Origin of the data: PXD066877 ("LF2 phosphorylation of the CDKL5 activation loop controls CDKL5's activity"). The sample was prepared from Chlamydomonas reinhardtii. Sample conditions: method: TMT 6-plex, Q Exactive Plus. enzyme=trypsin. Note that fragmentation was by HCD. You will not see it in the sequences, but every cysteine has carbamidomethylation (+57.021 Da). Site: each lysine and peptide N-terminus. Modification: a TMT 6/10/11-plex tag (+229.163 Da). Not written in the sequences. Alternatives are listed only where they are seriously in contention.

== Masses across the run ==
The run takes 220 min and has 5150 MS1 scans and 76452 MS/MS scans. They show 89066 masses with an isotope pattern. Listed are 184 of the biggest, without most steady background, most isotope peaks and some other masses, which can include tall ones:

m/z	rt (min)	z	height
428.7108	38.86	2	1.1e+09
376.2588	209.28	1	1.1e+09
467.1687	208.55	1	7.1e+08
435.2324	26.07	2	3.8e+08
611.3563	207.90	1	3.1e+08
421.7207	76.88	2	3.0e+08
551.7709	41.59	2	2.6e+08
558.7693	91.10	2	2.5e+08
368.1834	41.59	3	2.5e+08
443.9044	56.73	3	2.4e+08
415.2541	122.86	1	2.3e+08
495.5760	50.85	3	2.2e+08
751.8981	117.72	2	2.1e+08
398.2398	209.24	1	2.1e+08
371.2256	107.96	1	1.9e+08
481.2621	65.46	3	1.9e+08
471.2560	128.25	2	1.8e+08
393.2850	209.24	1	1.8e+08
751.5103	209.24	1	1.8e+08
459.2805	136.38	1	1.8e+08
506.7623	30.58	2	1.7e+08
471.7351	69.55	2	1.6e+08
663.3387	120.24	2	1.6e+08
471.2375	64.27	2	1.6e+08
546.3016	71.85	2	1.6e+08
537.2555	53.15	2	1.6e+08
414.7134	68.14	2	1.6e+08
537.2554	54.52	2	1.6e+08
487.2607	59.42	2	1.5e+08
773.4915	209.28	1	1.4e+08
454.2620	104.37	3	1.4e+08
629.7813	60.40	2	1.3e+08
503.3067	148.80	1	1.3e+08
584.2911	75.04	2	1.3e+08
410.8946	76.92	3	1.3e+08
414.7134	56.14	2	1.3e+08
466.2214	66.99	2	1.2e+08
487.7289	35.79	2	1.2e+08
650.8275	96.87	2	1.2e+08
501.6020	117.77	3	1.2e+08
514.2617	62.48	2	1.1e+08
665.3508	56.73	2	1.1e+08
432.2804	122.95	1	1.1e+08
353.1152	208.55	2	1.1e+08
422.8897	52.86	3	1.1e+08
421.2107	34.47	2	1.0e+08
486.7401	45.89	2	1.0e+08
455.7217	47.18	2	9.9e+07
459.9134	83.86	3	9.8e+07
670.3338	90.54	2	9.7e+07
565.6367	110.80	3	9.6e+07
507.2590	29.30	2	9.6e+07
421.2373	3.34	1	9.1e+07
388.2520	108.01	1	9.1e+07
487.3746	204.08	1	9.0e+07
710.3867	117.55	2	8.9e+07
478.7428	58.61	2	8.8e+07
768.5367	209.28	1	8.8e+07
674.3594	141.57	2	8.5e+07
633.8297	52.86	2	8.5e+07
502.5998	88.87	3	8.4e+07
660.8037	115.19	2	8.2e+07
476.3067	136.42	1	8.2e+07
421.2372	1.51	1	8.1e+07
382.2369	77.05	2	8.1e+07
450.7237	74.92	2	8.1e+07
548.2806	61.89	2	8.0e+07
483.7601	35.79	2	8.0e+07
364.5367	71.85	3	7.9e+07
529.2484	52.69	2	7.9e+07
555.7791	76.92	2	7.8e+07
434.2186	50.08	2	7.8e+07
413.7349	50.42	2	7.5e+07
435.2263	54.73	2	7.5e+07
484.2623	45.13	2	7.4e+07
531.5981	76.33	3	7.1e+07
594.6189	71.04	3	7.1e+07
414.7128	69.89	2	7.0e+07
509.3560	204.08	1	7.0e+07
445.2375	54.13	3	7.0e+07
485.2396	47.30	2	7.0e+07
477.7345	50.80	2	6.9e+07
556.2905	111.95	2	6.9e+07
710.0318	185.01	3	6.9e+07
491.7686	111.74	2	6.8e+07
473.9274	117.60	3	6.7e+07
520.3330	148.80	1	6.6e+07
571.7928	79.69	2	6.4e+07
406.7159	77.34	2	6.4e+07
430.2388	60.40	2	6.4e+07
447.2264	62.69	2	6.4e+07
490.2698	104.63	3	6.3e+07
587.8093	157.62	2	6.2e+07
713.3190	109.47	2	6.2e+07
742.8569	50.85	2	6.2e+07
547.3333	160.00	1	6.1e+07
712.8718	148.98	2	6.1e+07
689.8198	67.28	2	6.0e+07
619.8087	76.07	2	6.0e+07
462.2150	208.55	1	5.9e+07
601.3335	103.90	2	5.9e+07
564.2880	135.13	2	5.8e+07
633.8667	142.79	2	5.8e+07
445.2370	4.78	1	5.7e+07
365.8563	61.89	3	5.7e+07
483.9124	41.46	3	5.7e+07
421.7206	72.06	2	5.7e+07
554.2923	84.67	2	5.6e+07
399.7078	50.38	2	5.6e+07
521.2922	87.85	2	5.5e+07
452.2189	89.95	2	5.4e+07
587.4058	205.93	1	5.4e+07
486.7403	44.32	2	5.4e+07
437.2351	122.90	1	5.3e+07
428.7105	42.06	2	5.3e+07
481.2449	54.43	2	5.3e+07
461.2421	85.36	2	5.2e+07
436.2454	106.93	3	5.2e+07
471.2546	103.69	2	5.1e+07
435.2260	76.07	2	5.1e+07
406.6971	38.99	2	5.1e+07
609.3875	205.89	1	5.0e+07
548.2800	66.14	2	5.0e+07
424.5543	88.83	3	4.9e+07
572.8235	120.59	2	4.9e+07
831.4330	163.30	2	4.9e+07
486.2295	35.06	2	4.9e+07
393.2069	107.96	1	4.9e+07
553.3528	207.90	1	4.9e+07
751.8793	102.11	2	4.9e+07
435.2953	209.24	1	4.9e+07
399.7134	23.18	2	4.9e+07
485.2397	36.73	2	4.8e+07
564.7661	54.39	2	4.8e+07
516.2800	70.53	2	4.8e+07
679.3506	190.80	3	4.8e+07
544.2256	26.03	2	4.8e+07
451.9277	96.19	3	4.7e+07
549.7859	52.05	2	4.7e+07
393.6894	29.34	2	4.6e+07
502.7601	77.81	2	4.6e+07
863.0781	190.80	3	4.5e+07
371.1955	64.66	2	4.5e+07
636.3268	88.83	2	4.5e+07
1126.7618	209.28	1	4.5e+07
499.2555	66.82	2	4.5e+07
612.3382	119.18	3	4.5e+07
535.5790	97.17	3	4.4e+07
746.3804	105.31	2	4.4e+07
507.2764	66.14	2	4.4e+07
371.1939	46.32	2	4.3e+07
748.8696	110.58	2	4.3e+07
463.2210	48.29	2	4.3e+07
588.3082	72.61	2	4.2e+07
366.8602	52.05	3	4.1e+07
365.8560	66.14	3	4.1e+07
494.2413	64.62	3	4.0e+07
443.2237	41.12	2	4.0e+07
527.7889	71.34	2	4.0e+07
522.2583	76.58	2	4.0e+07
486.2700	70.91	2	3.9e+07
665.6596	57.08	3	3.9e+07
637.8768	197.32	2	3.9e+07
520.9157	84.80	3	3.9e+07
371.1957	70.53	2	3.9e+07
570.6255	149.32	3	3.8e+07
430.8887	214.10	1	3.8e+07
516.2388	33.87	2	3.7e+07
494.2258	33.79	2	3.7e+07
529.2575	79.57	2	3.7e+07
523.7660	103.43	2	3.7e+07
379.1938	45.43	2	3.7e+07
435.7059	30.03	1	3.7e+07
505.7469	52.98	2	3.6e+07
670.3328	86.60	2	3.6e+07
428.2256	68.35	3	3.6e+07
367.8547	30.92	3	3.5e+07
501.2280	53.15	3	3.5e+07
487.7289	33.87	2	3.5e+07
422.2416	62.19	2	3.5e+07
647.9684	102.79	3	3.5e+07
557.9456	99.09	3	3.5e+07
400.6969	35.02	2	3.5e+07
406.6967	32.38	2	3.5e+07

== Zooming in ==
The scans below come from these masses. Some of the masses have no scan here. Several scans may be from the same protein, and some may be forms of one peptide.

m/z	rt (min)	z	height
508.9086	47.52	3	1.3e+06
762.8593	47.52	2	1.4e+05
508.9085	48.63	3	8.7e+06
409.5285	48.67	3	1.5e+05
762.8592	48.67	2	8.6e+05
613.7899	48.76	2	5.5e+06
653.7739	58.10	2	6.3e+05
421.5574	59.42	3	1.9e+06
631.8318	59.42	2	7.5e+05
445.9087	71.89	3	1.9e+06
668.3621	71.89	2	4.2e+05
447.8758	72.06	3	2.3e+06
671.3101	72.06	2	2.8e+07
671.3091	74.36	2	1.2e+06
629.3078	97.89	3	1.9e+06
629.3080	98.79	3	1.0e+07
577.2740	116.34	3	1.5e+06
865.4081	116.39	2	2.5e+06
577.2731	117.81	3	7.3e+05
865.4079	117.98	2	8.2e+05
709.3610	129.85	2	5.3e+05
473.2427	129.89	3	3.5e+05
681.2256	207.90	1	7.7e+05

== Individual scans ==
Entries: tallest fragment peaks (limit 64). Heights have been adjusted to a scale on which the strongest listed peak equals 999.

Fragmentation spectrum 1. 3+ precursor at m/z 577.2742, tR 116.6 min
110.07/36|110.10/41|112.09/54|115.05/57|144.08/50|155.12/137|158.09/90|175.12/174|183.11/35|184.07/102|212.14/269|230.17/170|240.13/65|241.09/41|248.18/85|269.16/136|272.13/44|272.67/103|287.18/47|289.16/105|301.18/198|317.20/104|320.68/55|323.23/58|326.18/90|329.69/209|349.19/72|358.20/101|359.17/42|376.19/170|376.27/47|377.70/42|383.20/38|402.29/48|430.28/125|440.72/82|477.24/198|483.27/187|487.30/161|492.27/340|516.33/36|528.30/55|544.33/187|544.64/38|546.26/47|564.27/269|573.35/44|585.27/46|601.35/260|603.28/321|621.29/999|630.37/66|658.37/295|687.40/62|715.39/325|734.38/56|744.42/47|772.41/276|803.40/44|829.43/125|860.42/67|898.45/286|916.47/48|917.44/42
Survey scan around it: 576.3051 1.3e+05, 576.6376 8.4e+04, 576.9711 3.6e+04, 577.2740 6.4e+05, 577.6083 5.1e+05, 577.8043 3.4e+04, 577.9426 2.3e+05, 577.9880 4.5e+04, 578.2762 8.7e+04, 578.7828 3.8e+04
Marked peaks:
621.29: y7
715.39: b7
603.28: y7-H2O
658.37: b6
898.45: b10-H3PO4
772.41: b8
564.27: y6
601.35: b5
477.24: y5
544.33: b4
175.12: y1
376.19: y4
230.17: tag ion
487.30: b3
829.43: b9
430.28: b2
289.16: y3
317.20: b1
158.09: y1-NH3
860.42: y10-H3PO4
630.37: a6
687.40: a7
115.05: int(GG)
734.38: y8
112.09: imm. R-NH3
402.29: a2
546.26: y6-H2O
744.42: a8
272.13: y3-NH3
573.35: a5
803.40: y9-H3PO4
917.44: y11-H3PO4
359.17: y4-NH3
516.33: a4
Assignment: SLGGGGGGGS[+79.9663]LGSTSGGR (95%)
Protein: Uncharacterized protein (CHLRE_15g640000v5, A0A2K3CWN0)

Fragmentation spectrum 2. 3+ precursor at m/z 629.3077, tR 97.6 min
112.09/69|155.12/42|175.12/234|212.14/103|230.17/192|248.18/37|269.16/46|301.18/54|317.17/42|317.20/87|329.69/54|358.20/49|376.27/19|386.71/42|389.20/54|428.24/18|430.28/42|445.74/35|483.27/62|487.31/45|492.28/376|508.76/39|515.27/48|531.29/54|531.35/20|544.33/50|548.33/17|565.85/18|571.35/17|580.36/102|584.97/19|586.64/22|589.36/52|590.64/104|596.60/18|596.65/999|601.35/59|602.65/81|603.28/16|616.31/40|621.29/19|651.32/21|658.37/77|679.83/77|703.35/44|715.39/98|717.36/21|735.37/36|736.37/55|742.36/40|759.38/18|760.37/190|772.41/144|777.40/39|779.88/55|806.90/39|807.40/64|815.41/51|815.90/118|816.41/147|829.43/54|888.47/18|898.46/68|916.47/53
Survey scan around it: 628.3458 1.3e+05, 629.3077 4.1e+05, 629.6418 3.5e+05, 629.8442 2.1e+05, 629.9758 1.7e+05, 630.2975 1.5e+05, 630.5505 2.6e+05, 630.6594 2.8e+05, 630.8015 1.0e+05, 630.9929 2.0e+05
Compared with scan 1, the neutral mass is about 156.10 Da heavier. Recurring here: that scan's b3, b4, b5, b6, b7, b8, b9 and y1. Moved by the same mass: that scan's y7 to 777.40 (y8 here).
Marked peaks:
596.65: precursor-H3PO4 3+
175.12: y1
230.17: tag ion
760.37: y8-NH3
772.41: b8
715.39: b7
317.20: b1
679.83: y17-H3PO4 2+
658.37: b6
112.09: imm. R-NH3
898.46: b10-H3PO4
601.35: b5
736.37: y18-H3PO4 2+
829.43: b9
389.20: y8 2+
544.33: b4
515.27: y5-NH3
487.31: b3
703.35: y7-NH3
430.28: b2
317.17: y6 2+
616.31: y6-NH3
508.76: y11-H3PO4 2+
777.40: y8
445.74: y9 2+
651.32: y16-H3PO4 2+
759.38: y8-H2O
428.24: y4-NH3
Assignment: SLGGGGGGGS[+79.9663]LGSTSGGRR (99%)
Protein: Uncharacterized protein (CHLRE_15g640000v5, A0A2K3CWN0)

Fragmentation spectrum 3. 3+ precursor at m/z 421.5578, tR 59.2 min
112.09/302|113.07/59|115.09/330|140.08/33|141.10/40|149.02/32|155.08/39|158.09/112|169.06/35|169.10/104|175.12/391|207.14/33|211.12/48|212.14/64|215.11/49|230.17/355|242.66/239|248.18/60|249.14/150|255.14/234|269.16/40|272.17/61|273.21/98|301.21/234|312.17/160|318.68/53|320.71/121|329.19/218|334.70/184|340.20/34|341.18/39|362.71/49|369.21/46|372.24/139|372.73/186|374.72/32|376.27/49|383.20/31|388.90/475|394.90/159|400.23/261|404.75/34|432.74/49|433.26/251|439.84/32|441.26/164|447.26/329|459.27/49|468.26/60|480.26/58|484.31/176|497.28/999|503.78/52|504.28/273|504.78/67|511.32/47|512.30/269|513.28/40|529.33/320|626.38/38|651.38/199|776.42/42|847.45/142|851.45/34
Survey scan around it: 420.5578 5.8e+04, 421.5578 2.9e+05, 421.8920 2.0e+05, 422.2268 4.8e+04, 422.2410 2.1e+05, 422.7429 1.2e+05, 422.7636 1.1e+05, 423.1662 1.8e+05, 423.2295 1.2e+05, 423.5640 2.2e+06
Marked peaks:
497.28: y5
388.90: precursor-H3PO4 3+
175.12: y1
230.17: tag ion
447.26: b8-H3PO4 2+
112.09: imm. R-NH3
512.30: b4-H3PO4
400.23: y4
301.21: b1
255.14: y2-NH3
329.19: y3
334.70: b5-H3PO4 2+
441.26: b3-H3PO4
312.17: y3-NH3
249.14: y5 2+
372.24: b2
158.09: y1-NH3
169.10: int(PA)
273.21: a1
272.17: y2
480.26: y5-NH3
318.68: y6-NH3 2+
432.74: y9-H3PO4 2+
362.71: y7 2+
141.10: int(PA-CO)
155.08: int(GP)
383.20: y4-NH3
Assignment: AAS[+79.9663]ARPAGPR (99%)
Protein: Uncharacterized protein (CHLRE_15g640000v5, A0A2K3CWN0)

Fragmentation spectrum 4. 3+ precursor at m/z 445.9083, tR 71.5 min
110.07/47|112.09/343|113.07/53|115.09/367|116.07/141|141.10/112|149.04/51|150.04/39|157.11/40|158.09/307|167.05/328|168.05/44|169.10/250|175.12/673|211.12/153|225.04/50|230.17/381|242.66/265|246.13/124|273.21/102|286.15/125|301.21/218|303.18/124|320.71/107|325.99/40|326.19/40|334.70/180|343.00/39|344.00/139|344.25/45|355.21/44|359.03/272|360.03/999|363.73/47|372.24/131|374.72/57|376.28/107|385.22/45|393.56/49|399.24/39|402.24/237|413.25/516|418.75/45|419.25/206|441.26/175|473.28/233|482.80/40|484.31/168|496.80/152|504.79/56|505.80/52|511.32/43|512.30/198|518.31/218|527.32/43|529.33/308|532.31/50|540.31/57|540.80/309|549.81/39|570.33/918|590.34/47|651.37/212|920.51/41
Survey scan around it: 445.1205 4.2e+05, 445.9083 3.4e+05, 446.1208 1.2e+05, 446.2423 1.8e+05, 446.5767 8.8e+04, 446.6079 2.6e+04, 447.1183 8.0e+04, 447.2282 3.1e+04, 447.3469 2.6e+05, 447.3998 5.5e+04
Marked peaks:
570.33: y6
175.12: y1
413.25: precursor-H3PO4 3+
230.17: tag ion
112.09: imm. R-NH3
158.09: y1-NH3
169.10: int(PA)
402.24: y4
473.28: y5
301.21: b1
512.30: b4-H3PO4
334.70: b5-H3PO4 2+
441.26: b3-H3PO4
496.80: b9-H3PO4 2+
372.24: b2
286.15: y3-NH3
303.18: y3
141.10: int(PA-CO)
273.21: a1
532.31: b10-H3PO4 2+
418.75: b7-H3PO4 2+
385.22: y4-NH3
344.25: a2
355.21: y7-NH3 2+
157.11: y1-H2O
399.24: y8 2+
Assignment: AAS[+79.9663]ARPAVGAR (99%)
Protein: Uncharacterized protein (CHLRE_15g640000v5, A0A2K3CWN0)

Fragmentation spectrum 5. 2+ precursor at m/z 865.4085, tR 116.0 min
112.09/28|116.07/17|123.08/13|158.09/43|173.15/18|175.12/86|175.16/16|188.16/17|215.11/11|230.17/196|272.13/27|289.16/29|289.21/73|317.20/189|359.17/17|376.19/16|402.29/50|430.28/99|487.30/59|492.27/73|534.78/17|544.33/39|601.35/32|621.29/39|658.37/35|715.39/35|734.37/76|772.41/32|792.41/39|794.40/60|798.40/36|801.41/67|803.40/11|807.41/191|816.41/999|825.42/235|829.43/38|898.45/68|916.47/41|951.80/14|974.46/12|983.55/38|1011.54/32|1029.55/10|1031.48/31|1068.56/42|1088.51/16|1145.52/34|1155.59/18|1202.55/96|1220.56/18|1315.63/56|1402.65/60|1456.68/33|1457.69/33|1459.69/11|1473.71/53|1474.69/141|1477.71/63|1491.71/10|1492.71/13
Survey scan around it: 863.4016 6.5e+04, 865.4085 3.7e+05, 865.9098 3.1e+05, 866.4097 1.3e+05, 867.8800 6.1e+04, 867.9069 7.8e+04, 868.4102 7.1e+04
Same neutral mass as scan 1, in a different charge state. Shared peaks include that scan's b7, b8, b9, y1, y3, y4, y7 and y8.
Marked peaks:
816.41: precursor-H3PO4 2+
230.17: tag ion
317.20: b1
430.28: b2
1202.55: y16-H3PO4
175.12: y1
734.37: y8
289.21: a1
898.45: b10-H3PO4
487.30: b3
1315.63: y17-H3PO4
402.29: a2
158.09: y1-NH3
1068.56: b12-H3PO4
621.29: y7
544.33: b4
829.43: b9
715.39: b7
658.37: b6
1145.52: y15-H3PO4
1011.54: b11-H3PO4
772.41: b8
601.35: b5
1031.48: y13-H3PO4
289.16: y3
112.09: imm. R-NH3
272.13: y3-NH3
1155.59: b13-H3PO4
359.17: y4-NH3
1088.51: y14-H3PO4
376.19: y4
974.46: y12-H3PO4
215.11: y2-NH3
803.40: y9-H3PO4
Assignment: SLGGGGGGGS[+79.9663]LGSTSGGR (98%)
Protein: Uncharacterized protein (CHLRE_15g640000v5, A0A2K3CWN0)

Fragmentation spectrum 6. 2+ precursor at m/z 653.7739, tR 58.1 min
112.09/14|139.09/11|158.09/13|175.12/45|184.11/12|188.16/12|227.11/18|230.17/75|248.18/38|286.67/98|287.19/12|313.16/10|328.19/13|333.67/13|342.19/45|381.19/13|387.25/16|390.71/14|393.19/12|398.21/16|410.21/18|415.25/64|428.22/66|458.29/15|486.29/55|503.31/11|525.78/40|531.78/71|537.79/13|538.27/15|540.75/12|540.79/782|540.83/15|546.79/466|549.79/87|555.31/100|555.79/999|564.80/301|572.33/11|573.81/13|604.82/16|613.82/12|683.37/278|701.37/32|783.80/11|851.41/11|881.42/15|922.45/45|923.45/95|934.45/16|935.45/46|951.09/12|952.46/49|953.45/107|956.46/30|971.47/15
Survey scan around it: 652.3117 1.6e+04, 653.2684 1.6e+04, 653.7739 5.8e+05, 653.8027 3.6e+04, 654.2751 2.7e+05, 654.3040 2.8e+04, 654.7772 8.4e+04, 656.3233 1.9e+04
Marked peaks:
683.37: b6-H3PO4
555.31: b5-H3PO4
230.17: tag ion
428.22: y4-H3PO4
415.25: b3
486.29: b4
175.12: y1
387.25: a3
458.29: a4
112.09: imm. R-NH3
158.09: y1-NH3
287.19: b1
Assignment: GGAAS[+79.9663]QPS[+79.9663]SR (45%); alternatively GGAAS[+79.9663]QPSS[+79.9663]R (45%)
The fragments leave the site open.
Protein: Uncharacterized protein (CHLRE_15g640000v5, A0A2K3CWN0)

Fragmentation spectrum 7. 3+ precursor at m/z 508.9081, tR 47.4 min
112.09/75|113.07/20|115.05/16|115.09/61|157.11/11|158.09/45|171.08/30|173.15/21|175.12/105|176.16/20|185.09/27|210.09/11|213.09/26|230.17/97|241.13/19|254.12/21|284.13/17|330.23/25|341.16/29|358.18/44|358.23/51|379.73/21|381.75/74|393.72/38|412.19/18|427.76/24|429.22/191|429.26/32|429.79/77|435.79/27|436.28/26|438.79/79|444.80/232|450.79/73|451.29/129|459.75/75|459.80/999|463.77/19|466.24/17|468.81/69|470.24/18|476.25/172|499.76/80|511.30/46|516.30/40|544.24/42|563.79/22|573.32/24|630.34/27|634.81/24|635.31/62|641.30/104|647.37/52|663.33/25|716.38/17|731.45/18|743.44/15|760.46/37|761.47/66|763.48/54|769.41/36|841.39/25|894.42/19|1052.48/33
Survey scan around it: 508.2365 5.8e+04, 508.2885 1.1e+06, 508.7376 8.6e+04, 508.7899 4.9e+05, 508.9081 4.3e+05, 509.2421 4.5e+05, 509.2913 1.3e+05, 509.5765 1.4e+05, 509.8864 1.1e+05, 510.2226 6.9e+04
Marked peaks:
429.22: y5-H3PO4
476.25: precursor-H3PO4 3+
175.12: y1
641.30: y7-H3PO4
230.17: tag ion
499.76: b8 2+
112.09: imm. R-NH3
358.23: b1
158.09: y1-NH3
358.18: y4-H3PO4
544.24: y6-H3PO4
516.30: b3
393.72: b6 2+
769.41: b6-NH3
429.26: b2
630.34: b5
330.23: a1
573.32: b4
563.79: b10 2+
157.11: y1-H2O
Assignment: QASGGRPDAGGS[+79.9663]R (99%)
Protein: Uncharacterized protein (CHLRE_15g640000v5, A0A2K3CWN0)

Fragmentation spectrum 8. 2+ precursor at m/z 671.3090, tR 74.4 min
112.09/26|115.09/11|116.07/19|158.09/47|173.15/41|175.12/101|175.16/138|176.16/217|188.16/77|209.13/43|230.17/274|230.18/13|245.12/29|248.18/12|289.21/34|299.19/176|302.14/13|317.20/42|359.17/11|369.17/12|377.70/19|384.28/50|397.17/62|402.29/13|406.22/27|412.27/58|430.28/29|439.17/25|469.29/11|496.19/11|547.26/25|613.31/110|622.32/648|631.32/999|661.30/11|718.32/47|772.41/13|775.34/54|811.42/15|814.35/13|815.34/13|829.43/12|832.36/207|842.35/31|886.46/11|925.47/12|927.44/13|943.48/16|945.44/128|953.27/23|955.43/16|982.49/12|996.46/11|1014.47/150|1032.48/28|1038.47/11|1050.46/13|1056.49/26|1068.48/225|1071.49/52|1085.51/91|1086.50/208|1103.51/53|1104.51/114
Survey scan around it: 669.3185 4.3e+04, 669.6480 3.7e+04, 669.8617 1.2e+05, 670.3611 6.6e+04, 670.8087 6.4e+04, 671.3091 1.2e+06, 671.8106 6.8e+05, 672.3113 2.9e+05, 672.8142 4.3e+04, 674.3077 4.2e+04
Marked peaks:
622.32: precursor-H3PO4 2+
230.17: tag ion
832.36: y12
945.44: y13
175.12: y1
397.17: b1
412.27: b2-H3PO4
775.34: y11
158.09: y1-NH3
718.32: y10
245.12: y2-NH3
112.09: imm. R-NH3
547.26: y7
811.42: b9-H3PO4
927.44: y13-H2O
815.34: y12-NH3
814.35: y12-H2O
302.14: y3-NH3
925.47: b11-H3PO4
982.49: b12-H3PO4
369.17: a1
359.17: y4-NH3
661.30: y9
469.29: b3-H3PO4
Assignment: S[+79.9663]LGGGGGGGGGGSR (99%)
Protein: Uncharacterized protein (CHLRE_15g640000v5, A0A2K3CWN0)

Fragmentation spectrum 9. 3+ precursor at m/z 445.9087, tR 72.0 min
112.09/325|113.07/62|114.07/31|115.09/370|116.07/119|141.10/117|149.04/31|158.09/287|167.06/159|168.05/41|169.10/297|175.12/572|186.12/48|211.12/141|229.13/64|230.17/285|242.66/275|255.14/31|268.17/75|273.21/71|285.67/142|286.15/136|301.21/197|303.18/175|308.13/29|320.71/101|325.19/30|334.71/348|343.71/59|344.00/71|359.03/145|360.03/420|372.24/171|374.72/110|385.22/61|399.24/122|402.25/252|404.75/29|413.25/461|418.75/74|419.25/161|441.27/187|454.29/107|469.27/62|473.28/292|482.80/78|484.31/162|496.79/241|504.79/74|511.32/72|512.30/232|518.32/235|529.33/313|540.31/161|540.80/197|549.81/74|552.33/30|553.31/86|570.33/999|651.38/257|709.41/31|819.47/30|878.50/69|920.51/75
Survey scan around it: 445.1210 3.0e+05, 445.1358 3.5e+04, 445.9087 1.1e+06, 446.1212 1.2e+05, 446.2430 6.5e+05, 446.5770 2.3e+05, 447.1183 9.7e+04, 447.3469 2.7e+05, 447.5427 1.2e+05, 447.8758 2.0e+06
Same precursor as scan 4. Recurring here: that scan's b1, b2, y1, y3, y4, y5, y6 and y8 2+.
Marked peaks:
570.33: y6
175.12: y1
413.25: precursor-H3PO4 3+
334.71: b5-H3PO4 2+
112.09: imm. R-NH3
169.10: int(PA)
473.28: y5
158.09: y1-NH3
230.17: tag ion
402.25: y4
496.79: b9-H3PO4 2+
512.30: b4-H3PO4
301.21: b1
441.27: b3-H3PO4
303.18: y3
372.24: b2
285.67: y6 2+
286.15: y3-NH3
399.24: y8 2+
141.10: int(PA-CO)
553.31: y6-NH3
268.17: int(PAV)
418.75: b7-H3PO4 2+
273.21: a1
229.13: y2-NH3
469.27: y10-H3PO4 2+
385.22: y4-NH3
709.41: y7-NH3
325.19: int(PAVG)
Assignment: AAS[+79.9663]ARPAVGAR (99%)
Protein: Uncharacterized protein (CHLRE_15g640000v5, A0A2K3CWN0)

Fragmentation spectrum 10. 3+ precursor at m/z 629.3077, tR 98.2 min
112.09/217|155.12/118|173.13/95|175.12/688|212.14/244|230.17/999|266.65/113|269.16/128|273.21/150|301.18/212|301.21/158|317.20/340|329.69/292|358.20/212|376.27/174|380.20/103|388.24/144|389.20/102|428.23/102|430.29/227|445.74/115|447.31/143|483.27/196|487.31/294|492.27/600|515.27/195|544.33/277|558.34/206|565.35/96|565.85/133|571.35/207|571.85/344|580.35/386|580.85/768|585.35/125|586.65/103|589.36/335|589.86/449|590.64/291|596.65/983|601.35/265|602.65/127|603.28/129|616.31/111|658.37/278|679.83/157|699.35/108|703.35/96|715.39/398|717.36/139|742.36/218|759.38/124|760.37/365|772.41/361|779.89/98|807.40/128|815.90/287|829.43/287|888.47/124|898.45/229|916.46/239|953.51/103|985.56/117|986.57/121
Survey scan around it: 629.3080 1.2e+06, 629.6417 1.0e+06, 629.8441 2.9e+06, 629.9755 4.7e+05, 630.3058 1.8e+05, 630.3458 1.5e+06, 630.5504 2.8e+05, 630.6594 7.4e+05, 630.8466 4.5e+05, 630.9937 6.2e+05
The same precursor as scan 2. The peaks in common include that scan's b5, b6, b7, b8, b9, y1, y8 2+ and y9 2+.
Marked peaks:
230.17: tag ion
596.65: precursor-H3PO4 3+
175.12: y1
715.39: b7
760.37: y8-NH3
772.41: b8
317.20: b1
487.31: b3
829.43: b9
658.37: b6
544.33: b4
601.35: b5
898.45: b10-H3PO4
430.29: b2
112.09: imm. R-NH3
515.27: y5-NH3
679.83: y17-H3PO4 2+
388.24: y3
807.40: b18-H3PO4 2+
759.38: y8-H2O
445.74: y9 2+
266.65: y5 2+
616.31: y6-NH3
380.20: y8-H2O 2+
389.20: y8 2+
428.23: y4-NH3
703.35: y7-NH3
Assignment: SLGGGGGGGS[+79.9663]LGSTSGGRR (95%)
Protein: Uncharacterized protein (CHLRE_15g640000v5, A0A2K3CWN0)

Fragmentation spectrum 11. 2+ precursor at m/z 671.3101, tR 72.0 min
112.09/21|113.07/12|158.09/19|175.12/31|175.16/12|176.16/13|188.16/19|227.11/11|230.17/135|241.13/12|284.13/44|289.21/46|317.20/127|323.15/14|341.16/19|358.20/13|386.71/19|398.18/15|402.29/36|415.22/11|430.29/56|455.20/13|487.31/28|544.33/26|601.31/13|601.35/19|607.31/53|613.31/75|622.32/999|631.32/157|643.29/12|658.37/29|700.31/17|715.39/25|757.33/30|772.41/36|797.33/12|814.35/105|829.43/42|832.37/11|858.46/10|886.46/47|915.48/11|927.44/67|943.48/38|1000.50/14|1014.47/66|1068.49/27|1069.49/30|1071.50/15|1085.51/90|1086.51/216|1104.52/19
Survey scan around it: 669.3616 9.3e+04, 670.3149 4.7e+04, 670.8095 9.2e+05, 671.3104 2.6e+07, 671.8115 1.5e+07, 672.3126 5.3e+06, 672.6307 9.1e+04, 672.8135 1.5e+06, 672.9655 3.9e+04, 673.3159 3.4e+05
Marked peaks:
622.32: precursor-H3PO4 2+
230.17: tag ion
317.20: b1
814.35: y12-H3PO4
927.44: y13-H3PO4
430.29: b2
886.46: b10
289.21: a1
829.43: b9
943.48: b11
402.29: a2
772.41: b8
175.12: y1
757.33: y11-H3PO4
658.37: b6
487.31: b3
544.33: b4
715.39: b7
112.09: imm. R-NH3
601.35: b5
158.09: y1-NH3
700.31: y10-H3PO4
1000.50: b12
643.29: y9-H3PO4
915.48: a11
858.46: a10
Assignment: SLGGGGGGGGGGS[+79.9663]R (99%)
Protein: Uncharacterized protein (CHLRE_15g640000v5, A0A2K3CWN0)

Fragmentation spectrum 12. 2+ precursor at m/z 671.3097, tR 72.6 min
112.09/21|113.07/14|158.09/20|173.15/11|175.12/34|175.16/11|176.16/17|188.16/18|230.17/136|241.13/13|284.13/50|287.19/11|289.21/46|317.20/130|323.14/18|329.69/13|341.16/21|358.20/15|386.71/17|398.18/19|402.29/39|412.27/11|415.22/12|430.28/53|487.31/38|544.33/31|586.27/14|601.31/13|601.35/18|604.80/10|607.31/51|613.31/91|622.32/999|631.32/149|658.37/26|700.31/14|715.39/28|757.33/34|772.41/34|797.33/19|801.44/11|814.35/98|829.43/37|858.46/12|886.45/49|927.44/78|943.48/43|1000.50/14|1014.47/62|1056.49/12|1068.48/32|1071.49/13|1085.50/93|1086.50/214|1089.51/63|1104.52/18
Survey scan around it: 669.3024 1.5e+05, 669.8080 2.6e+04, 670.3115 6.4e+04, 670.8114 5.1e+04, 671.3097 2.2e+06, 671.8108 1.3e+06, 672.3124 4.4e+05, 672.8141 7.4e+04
The same precursor as scan 11. Shared peaks include that scan's b6, b7, b8, b9, b10, b11, b12 and y1.
Marked peaks:
622.32: precursor-H3PO4 2+
230.17: tag ion
317.20: b1
814.35: y12-H3PO4
927.44: y13-H3PO4
430.28: b2
886.45: b10
289.21: a1
943.48: b11
402.29: a2
487.31: b3
829.43: b9
175.12: y1
772.41: b8
757.33: y11-H3PO4
544.33: b4
715.39: b7
658.37: b6
112.09: imm. R-NH3
158.09: y1-NH3
601.35: b5
586.27: y8-H3PO4
700.31: y10-H3PO4
1000.50: b12
858.46: a10
801.44: a9
412.27: b2-H2O
Assignment: SLGGGGGGGGGGS[+79.9663]R (99%)
Protein: Uncharacterized protein (CHLRE_15g640000v5, A0A2K3CWN0)

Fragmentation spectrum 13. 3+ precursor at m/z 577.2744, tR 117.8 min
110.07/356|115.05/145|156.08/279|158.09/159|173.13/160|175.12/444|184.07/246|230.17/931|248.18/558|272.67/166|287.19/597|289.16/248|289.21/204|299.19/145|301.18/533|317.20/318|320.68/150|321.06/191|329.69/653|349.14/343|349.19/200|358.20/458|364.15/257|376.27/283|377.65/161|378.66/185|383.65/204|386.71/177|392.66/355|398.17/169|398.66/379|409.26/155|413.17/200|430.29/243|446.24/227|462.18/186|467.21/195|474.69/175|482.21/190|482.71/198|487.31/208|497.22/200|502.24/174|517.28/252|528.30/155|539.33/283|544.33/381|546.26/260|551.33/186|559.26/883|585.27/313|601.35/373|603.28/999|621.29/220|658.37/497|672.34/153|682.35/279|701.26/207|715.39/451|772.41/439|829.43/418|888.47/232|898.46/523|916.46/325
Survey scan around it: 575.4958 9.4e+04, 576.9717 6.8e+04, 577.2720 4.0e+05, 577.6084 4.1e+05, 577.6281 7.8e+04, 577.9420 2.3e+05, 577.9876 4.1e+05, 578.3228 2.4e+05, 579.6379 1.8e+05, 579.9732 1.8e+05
The same precursor as scan 1. A modification may sit on another residue here, which would move the fragments between the two sites. Shared peaks include that scan's b4, b5, b6, b7, b8, b9, y1 and y3.
Marked peaks:
603.28: y7-H3PO4
230.17: tag ion
898.46: b10-H2O
658.37: b6
715.39: b7
175.12: y1
772.41: b8
829.43: b9
544.33: b4
601.35: b5
916.46: b10
317.20: b1
546.26: y6-H3PO4
289.16: y3
430.29: b2
888.47: a10
487.31: b3
701.26: y7
289.21: a1
158.09: y1-NH3
Assignment: SLGGGGGGGSLGSTS[+79.9663]GGR (65%); alternatively SLGGGGGGGSLGST[+79.9663]SGGR (15%); alternatively SLGGGGGGGSLGS[+79.9663]TSGGR (15%)
The fragments leave the site open.
Protein: Uncharacterized protein (CHLRE_15g640000v5, A0A2K3CWN0)

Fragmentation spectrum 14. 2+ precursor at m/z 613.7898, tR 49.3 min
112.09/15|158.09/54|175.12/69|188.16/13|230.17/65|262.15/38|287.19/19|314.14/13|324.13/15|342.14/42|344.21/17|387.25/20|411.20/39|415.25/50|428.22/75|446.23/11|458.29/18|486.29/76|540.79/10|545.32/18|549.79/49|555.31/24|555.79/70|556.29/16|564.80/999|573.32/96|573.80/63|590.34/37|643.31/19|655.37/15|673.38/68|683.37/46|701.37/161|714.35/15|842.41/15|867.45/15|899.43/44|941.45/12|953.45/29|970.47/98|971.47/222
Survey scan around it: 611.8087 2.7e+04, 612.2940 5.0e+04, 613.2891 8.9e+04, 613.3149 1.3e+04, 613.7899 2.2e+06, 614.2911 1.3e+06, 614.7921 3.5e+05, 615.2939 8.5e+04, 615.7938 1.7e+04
Marked peaks:
564.80: precursor-H3PO4 2+
701.37: b6
573.32: b5
486.29: b4
428.22: y4-H3PO4
175.12: y1
673.38: a6
230.17: tag ion
158.09: y1-NH3
415.25: b3
683.37: b6-H2O
262.15: y2
555.31: b5-H2O
387.25: a3
643.31: y6-H3PO4
287.19: b1
545.32: a5
458.29: a4
344.21: b2
556.29: y5-H3PO4
842.41: y9-H3PO4
112.09: imm. R-NH3
714.35: y7-H3PO4
867.45: b8-H3PO4
Assignment: GGAASQPS[+79.9663]SR (95%)
Protein: Uncharacterized protein (CHLRE_15g640000v5, A0A2K3CWN0)

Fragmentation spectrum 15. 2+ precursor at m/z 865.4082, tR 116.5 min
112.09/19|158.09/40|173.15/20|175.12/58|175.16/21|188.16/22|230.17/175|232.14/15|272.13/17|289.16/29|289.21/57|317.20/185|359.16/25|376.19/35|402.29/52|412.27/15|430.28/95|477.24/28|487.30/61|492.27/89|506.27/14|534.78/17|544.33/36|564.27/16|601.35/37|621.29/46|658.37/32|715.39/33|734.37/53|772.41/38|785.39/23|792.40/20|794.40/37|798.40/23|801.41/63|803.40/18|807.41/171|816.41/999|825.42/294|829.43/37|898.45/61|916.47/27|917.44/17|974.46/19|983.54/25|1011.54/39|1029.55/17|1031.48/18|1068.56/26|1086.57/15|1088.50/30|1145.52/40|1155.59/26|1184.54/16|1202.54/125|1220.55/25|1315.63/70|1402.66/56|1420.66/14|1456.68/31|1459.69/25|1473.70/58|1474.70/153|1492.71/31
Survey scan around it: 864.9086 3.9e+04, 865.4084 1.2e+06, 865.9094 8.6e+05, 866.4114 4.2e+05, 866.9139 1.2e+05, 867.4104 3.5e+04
The same precursor as scan 5. The peaks in common include scan 5's b7, b8, b9, y1, y3, y4, y7 and y8.
Marked peaks:
816.41: precursor-H3PO4 2+
317.20: b1
230.17: tag ion
1202.54: y16-H3PO4
430.28: b2
1315.63: y17-H3PO4
898.45: b10-H3PO4
487.30: b3
175.12: y1
289.21: a1
734.37: y8
402.29: a2
621.29: y7
1145.52: y15-H3PO4
158.09: y1-NH3
1011.54: b11-H3PO4
772.41: b8
829.43: b9
601.35: b5
544.33: b4
376.19: y4
715.39: b7
658.37: b6
1088.50: y14-H3PO4
289.16: y3
477.24: y5
1068.56: b12-H3PO4
1155.59: b13-H3PO4
359.16: y4-NH3
974.46: y12-H3PO4
112.09: imm. R-NH3
1031.48: y13-H3PO4
803.40: y9-H3PO4
272.13: y3-NH3
917.44: y11-H3PO4
564.27: y6
412.27: b2-H2O
232.14: y2
Assignment: SLGGGGGGGS[+79.9663]LGSTSGGR (99%)
Protein: Uncharacterized protein (CHLRE_15g640000v5, A0A2K3CWN0)

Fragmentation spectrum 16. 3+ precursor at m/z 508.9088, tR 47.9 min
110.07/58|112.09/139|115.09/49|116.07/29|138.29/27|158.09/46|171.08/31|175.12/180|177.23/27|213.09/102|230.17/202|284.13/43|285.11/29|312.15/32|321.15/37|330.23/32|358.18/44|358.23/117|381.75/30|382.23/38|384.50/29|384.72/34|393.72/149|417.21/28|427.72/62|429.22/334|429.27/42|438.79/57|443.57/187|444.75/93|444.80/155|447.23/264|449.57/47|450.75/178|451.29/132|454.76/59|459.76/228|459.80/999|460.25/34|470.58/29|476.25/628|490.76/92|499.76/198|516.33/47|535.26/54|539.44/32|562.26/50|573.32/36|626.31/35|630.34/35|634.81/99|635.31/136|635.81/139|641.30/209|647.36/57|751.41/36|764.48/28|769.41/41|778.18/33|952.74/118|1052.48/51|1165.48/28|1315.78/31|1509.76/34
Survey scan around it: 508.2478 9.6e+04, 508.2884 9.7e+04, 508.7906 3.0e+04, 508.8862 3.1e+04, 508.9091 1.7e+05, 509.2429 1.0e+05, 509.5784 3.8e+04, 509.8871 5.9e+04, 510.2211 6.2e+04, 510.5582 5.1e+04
Same precursor as scan 7. Shared peaks include that scan's b1, b2, b4, b5, b6 2+, b8 2+ and y1.
Marked peaks:
476.25: precursor-H3PO4 3+
429.22: y5-H3PO4
641.30: y7-H3PO4
230.17: tag ion
499.76: b8 2+
175.12: y1
393.72: b6 2+
112.09: imm. R-NH3
358.23: b1
490.76: b8-H2O 2+
427.72: y9-H3PO4 2+
535.26: y12-H3PO4 2+
158.09: y1-NH3
358.18: y4-H3PO4
429.27: b2
769.41: b6-NH3
321.15: y7-H3PO4 2+
573.32: b4
630.34: b5
384.72: b6-H2O 2+
330.23: a1
Assignment: QASGGRPDAGGS[+79.9663]R (99%)
Protein: Uncharacterized protein (CHLRE_15g640000v5, A0A2K3CWN0)

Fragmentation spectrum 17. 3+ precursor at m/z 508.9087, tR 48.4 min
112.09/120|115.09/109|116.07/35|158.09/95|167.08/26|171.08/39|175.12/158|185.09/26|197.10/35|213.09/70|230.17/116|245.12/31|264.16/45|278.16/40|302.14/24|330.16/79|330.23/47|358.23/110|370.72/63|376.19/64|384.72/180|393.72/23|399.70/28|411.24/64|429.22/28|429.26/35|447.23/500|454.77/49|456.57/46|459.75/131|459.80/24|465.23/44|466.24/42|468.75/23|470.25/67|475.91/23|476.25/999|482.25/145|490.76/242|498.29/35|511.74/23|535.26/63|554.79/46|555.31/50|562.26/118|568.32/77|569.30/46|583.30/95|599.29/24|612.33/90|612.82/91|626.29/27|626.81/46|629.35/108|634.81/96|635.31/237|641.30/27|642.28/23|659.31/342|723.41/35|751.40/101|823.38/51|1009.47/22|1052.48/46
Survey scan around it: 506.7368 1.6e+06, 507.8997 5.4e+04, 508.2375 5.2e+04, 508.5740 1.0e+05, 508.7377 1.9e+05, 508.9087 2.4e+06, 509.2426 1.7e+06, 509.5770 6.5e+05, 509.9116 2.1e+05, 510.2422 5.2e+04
Same precursor as scan 16. A modification may sit on another residue here, which would move the fragments between the two sites. Shared peaks include scan 16's b1, b2 and y1.
Marked peaks:
476.25: precursor-H3PO4 3+
447.23: y5
659.31: y7
490.76: b8-H3PO4 2+
384.72: b6-H3PO4 2+
175.12: y1
112.09: imm. R-NH3
562.26: y6
230.17: tag ion
358.23: b1
583.30: b11-H3PO4 2+
158.09: y1-NH3
612.33: b5-H3PO4
330.16: y7 2+
213.09: int(PD)
376.19: y4
535.26: y12-H3PO4 2+
555.31: b4-H3PO4
330.23: a1
626.81: b12-H3PO4 2+
554.79: b10-H3PO4 2+
465.23: y10 2+
429.26: b2
498.29: b3-H3PO4
245.12: y2-NH3
399.70: y8-NH3 2+
429.22: y5-H2O
641.30: y7-H2O
185.09: int(PD-CO)
302.14: y3-NH3
642.28: y7-NH3
Assignment: QAS[+79.9663]GGRPDAGGSR (99%)
Protein: Uncharacterized protein (CHLRE_15g640000v5, A0A2K3CWN0)

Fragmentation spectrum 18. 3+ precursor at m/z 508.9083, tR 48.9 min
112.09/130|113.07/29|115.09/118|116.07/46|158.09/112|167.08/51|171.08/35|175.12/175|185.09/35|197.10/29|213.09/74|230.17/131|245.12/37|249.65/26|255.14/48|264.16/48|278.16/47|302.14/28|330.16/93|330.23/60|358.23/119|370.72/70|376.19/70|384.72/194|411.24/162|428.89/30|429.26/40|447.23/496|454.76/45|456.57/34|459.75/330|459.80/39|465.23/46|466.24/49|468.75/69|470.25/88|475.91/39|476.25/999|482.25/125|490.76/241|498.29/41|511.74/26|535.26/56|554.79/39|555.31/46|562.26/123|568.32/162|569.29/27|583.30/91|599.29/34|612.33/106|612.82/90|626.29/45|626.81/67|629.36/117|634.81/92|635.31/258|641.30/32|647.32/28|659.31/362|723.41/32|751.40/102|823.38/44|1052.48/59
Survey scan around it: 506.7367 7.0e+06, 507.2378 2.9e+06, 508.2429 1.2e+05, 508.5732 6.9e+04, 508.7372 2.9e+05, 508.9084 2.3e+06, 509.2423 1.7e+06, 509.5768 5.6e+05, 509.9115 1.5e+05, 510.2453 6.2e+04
The same precursor as scan 7, but 2 min later. A modification may sit on another residue here, which would move the fragments between the two sites. Shared peaks include that scan's b1, b2 and y1.
Marked peaks:
476.25: precursor-H3PO4 3+
447.23: y5
659.31: y7
490.76: b8-H3PO4 2+
384.72: b6-H3PO4 2+
175.12: y1
230.17: tag ion
112.09: imm. R-NH3
562.26: y6
358.23: b1
158.09: y1-NH3
612.33: b5-H3PO4
330.16: y7 2+
583.30: b11-H3PO4 2+
213.09: int(PD)
376.19: y4
626.81: b12-H3PO4 2+
330.23: a1
535.26: y12-H3PO4 2+
465.23: y10 2+
555.31: b4-H3PO4
498.29: b3-H3PO4
429.26: b2
554.79: b10-H3PO4 2+
245.12: y2-NH3
185.09: int(PD-CO)
641.30: y7-H2O
302.14: y3-NH3
Assignment: QAS[+79.9663]GGRPDAGGSR (99%)
Protein: Uncharacterized protein (CHLRE_15g640000v5, A0A2K3CWN0)

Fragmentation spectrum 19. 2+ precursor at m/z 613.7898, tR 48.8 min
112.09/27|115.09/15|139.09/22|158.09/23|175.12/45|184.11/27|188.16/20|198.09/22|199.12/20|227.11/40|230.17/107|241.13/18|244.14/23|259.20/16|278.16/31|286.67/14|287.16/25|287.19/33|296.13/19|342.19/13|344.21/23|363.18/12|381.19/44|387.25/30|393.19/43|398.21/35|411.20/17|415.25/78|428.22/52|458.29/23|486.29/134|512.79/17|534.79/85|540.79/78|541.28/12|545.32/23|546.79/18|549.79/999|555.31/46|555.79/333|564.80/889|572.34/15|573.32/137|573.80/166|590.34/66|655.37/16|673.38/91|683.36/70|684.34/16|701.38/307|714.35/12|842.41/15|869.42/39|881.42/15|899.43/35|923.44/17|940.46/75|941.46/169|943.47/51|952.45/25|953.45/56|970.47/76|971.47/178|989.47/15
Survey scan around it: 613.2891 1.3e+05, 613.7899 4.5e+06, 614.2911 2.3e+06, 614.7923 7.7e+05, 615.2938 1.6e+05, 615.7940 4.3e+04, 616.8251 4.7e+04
Same precursor as scan 14. A modification may sit on another residue here, which would move the fragments between the two sites. Recurring here: that scan's b1, b2, b3, b4, b5, b6 and y1.
Marked peaks:
564.80: precursor-H3PO4 2+
701.38: b6
573.32: b5
486.29: b4
230.17: tag ion
673.38: a6
415.25: b3
683.36: b6-H2O
428.22: y4-H3PO4
555.31: b5-H2O
175.12: y1
287.19: b1
387.25: a3
112.09: imm. R-NH3
158.09: y1-NH3
244.14: y2-H3PO4
458.29: a4
344.21: b2
545.32: a5
259.20: a1
842.41: y9-H3PO4
714.35: y7-H3PO4
Assignment: GGAASQPSS[+79.9663]R (75%); alternatively GGAASQPS[+79.9663]SR (20%)
The fragments leave the site open.
Protein: Uncharacterized protein (CHLRE_15g640000v5, A0A2K3CWN0)

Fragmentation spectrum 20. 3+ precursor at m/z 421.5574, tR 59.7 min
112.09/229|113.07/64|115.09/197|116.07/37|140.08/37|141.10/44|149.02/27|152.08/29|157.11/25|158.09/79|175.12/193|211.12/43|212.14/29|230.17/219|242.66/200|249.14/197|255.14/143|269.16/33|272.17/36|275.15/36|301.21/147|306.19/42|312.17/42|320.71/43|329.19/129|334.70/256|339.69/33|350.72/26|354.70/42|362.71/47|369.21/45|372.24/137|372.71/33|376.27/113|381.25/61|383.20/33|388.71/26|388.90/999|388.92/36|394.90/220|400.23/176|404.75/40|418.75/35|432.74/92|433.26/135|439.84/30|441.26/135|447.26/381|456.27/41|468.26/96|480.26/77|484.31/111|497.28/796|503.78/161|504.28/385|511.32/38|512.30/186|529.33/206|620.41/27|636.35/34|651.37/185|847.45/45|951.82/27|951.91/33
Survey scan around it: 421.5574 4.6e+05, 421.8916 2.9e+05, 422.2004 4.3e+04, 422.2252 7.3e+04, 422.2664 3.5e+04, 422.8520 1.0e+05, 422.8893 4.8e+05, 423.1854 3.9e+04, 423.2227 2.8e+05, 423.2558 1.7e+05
Same precursor as scan 3. Recurring here: scan 3's b2, y1, y2, y3, y4, y5, y5 2+ and y7 2+.
Marked peaks:
388.90: precursor-H3PO4 3+
497.28: y5
447.26: b8-H3PO4 2+
334.70: b5-H3PO4 2+
112.09: imm. R-NH3
230.17: tag ion
249.14: y5 2+
175.12: y1
512.30: b4-H3PO4
400.23: y4
301.21: b1
255.14: y2-NH3
372.24: b2
441.26: b3-H3PO4
329.19: y3
432.74: y9-H3PO4 2+
158.09: y1-NH3
480.26: y5-NH3
362.71: y7 2+
312.17: y3-NH3
272.17: y2
418.75: b7-H3PO4 2+
636.35: y6-NH3
383.20: y4-NH3
157.11: y1-H2O
Assignment: AAS[+79.9663]ARPAGPR (99%)
Protein: Uncharacterized protein (CHLRE_15g640000v5, A0A2K3CWN0)

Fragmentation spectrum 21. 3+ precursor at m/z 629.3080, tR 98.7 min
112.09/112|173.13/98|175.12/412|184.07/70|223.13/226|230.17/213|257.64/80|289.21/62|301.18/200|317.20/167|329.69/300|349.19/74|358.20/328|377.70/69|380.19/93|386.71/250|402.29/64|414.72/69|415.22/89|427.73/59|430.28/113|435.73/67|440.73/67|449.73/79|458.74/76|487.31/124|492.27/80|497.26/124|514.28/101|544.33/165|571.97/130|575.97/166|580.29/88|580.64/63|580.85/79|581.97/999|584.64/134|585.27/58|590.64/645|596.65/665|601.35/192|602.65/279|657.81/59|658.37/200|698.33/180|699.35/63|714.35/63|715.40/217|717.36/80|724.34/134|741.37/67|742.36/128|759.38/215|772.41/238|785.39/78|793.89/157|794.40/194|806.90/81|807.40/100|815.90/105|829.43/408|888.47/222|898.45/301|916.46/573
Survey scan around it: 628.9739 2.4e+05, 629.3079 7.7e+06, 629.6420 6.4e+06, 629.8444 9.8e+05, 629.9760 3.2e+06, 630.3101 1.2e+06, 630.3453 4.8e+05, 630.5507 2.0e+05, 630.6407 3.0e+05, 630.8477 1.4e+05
Same precursor as scan 2. A modification may sit on another residue here, which would move the fragments between the two sites. Recurring here: scan 2's b2, b3, b4, b5, b6, b8, b9 and y1.
Marked peaks:
596.65: precursor-H3PO4 3+
916.46: b10
175.12: y1
829.43: b9
898.45: b10-H2O
772.41: b8
223.13: y4 2+
888.47: a10
759.38: y8-H3PO4
230.17: tag ion
658.37: b6
601.35: b5
317.20: b1
544.33: b4
487.31: b3
430.28: b2
112.09: imm. R-NH3
514.28: y5-H3PO4
807.40: b18-H3PO4 2+
380.19: y8-H3PO4 2+
257.64: y5-H3PO4 2+
402.29: a2
289.21: a1
Assignment: SLGGGGGGGSLGSTS[+79.9663]GGRR (90%); alternatively SLGGGGGGGSLGS[+79.9663]TSGGRR (5%)
The fragments leave the site open.
Protein: Uncharacterized protein (CHLRE_15g640000v5, A0A2K3CWN0)

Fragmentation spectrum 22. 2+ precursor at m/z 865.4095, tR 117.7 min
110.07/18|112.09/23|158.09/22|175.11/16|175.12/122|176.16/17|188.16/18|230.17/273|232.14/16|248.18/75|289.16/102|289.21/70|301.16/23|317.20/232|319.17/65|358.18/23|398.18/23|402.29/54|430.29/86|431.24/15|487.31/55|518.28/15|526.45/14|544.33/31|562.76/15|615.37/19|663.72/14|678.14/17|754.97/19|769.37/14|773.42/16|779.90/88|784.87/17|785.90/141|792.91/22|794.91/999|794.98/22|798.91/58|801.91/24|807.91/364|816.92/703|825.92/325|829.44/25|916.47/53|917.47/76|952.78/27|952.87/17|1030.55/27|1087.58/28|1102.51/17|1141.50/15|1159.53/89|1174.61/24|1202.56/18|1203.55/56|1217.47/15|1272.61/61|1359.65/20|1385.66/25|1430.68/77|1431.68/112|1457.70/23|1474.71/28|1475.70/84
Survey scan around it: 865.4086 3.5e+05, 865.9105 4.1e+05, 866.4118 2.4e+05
The same precursor as scan 5, but 2 min later. A modification may sit on another residue here, which would move the fragments between the two sites. Shared peaks include scan 5's b1, b2, b3, b4, b9, y1 and y3.
Marked peaks:
230.17: tag ion
317.20: b1
175.12: y1
289.16: y3
430.29: b2
289.21: a1
487.31: b3
402.29: a2
916.47: b10
544.33: b4
829.44: b9
358.18: y4-H3PO4
112.09: imm. R-NH3
158.09: y1-NH3
232.14: y2
Assignment: SLGGGGGGGSLGSTS[+79.9663]GGR (70%); alternatively SLGGGGGGGSLGS[+79.9663]TSGGR (15%); alternatively SLGGGGGGGSLGST[+79.9663]SGGR (10%)
The fragments leave the site open.
Protein: Uncharacterized protein (CHLRE_15g640000v5, A0A2K3CWN0)

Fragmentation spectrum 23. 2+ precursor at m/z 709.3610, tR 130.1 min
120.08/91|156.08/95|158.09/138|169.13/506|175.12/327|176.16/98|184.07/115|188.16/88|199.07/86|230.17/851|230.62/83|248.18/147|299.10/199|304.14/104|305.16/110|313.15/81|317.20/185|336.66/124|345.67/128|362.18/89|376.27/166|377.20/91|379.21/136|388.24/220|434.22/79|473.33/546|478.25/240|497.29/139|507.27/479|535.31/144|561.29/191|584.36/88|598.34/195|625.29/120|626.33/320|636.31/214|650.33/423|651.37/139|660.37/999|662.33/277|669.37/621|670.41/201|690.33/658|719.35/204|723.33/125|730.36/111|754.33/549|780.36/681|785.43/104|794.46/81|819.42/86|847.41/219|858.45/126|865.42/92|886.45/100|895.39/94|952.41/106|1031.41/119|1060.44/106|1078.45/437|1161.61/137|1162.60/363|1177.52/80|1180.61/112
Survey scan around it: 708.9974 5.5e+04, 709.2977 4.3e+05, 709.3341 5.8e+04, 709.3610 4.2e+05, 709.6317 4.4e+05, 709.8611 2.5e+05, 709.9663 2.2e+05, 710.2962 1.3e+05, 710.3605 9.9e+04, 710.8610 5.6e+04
Marked peaks:
660.37: precursor-H3PO4 2+
230.17: tag ion
473.33: y2
650.33: b4
388.24: b2
847.41: b6-H3PO4
719.35: b5-H3PO4
670.41: y4-H3PO4
317.20: b1
376.27: y1
535.31: b3
785.43: y5-H3PO4
120.08: imm. F
584.36: y3-NH3
Assignment: SAFDS[+79.9663]QPK (99%)
Protein: Protein kinase domain-containing protein (CHLRE_10g466350v5, A0A2K3DC99)

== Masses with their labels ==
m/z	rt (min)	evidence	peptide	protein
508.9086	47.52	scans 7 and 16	QASGGRPDAGGS[+79.9663]R	Uncharacterized protein (A0A2K3CWN0)
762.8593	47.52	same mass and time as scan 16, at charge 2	QASGGRPDAGGS[+79.9663]R	Uncharacterized protein (A0A2K3CWN0)
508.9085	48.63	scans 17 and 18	QAS[+79.9663]GGRPDAGGSR	Uncharacterized protein (A0A2K3CWN0)
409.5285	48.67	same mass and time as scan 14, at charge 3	GGAASQPS[+79.9663]SR	Uncharacterized protein (A0A2K3CWN0)
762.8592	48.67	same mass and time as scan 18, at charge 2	QAS[+79.9663]GGRPDAGGSR	Uncharacterized protein (A0A2K3CWN0)
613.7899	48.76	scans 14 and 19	GGAASQPS[+79.9663]SR	Uncharacterized protein (A0A2K3CWN0)
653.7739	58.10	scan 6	GGAAS[+79.9663]QPS[+79.9663]SR (site uncertain)	Uncharacterized protein (A0A2K3CWN0)
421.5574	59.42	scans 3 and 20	AAS[+79.9663]ARPAGPR	Uncharacterized protein (A0A2K3CWN0)
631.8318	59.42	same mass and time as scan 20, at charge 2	AAS[+79.9663]ARPAGPR	Uncharacterized protein (A0A2K3CWN0)
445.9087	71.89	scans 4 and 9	AAS[+79.9663]ARPAVGAR	Uncharacterized protein (A0A2K3CWN0)
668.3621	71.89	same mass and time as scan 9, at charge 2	AAS[+79.9663]ARPAVGAR	Uncharacterized protein (A0A2K3CWN0)
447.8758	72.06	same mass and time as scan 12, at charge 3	SLGGGGGGGGGGS[+79.9663]R	Uncharacterized protein (A0A2K3CWN0)
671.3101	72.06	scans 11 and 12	SLGGGGGGGGGGS[+79.9663]R	Uncharacterized protein (A0A2K3CWN0)
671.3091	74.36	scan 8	S[+79.9663]LGGGGGGGGGGSR	Uncharacterized protein (A0A2K3CWN0)
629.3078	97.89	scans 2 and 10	SLGGGGGGGS[+79.9663]LGSTSGGRR	Uncharacterized protein (A0A2K3CWN0)
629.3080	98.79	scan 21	SLGGGGGGGSLGSTS[+79.9663]GGRR (site uncertain)	Uncharacterized protein (A0A2K3CWN0)
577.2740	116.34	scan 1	SLGGGGGGGS[+79.9663]LGSTSGGR	Uncharacterized protein (A0A2K3CWN0)
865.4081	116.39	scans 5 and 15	SLGGGGGGGS[+79.9663]LGSTSGGR	Uncharacterized protein (A0A2K3CWN0)
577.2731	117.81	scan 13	SLGGGGGGGSLGSTS[+79.9663]GGR (site uncertain)	Uncharacterized protein (A0A2K3CWN0)
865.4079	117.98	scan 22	SLGGGGGGGSLGSTS[+79.9663]GGR (site uncertain)	Uncharacterized protein (A0A2K3CWN0)
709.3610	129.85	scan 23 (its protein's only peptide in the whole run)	SAFDS[+79.9663]QPK	Protein kinase domain-containing protein (A0A2K3DC99) (rests on one peptide)
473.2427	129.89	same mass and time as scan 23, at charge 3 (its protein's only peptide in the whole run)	SAFDS[+79.9663]QPK	Protein kinase domain-containing protein (A0A2K3DC99) (rests on one peptide)
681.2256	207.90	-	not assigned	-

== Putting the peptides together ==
- Scans 1, 2, 3, 4, 5, 6, 7, 8, 9, 10, 11, 12, 13, 14, 15, 16, 17, 18, 19, 20, 21 and 22: 7 peptides of Uncharacterized protein (CHLRE_15g640000v5, A0A2K3CWN0). These scans cover residues 242-252, 680-735 and 1182-1191 of its 1213 residues.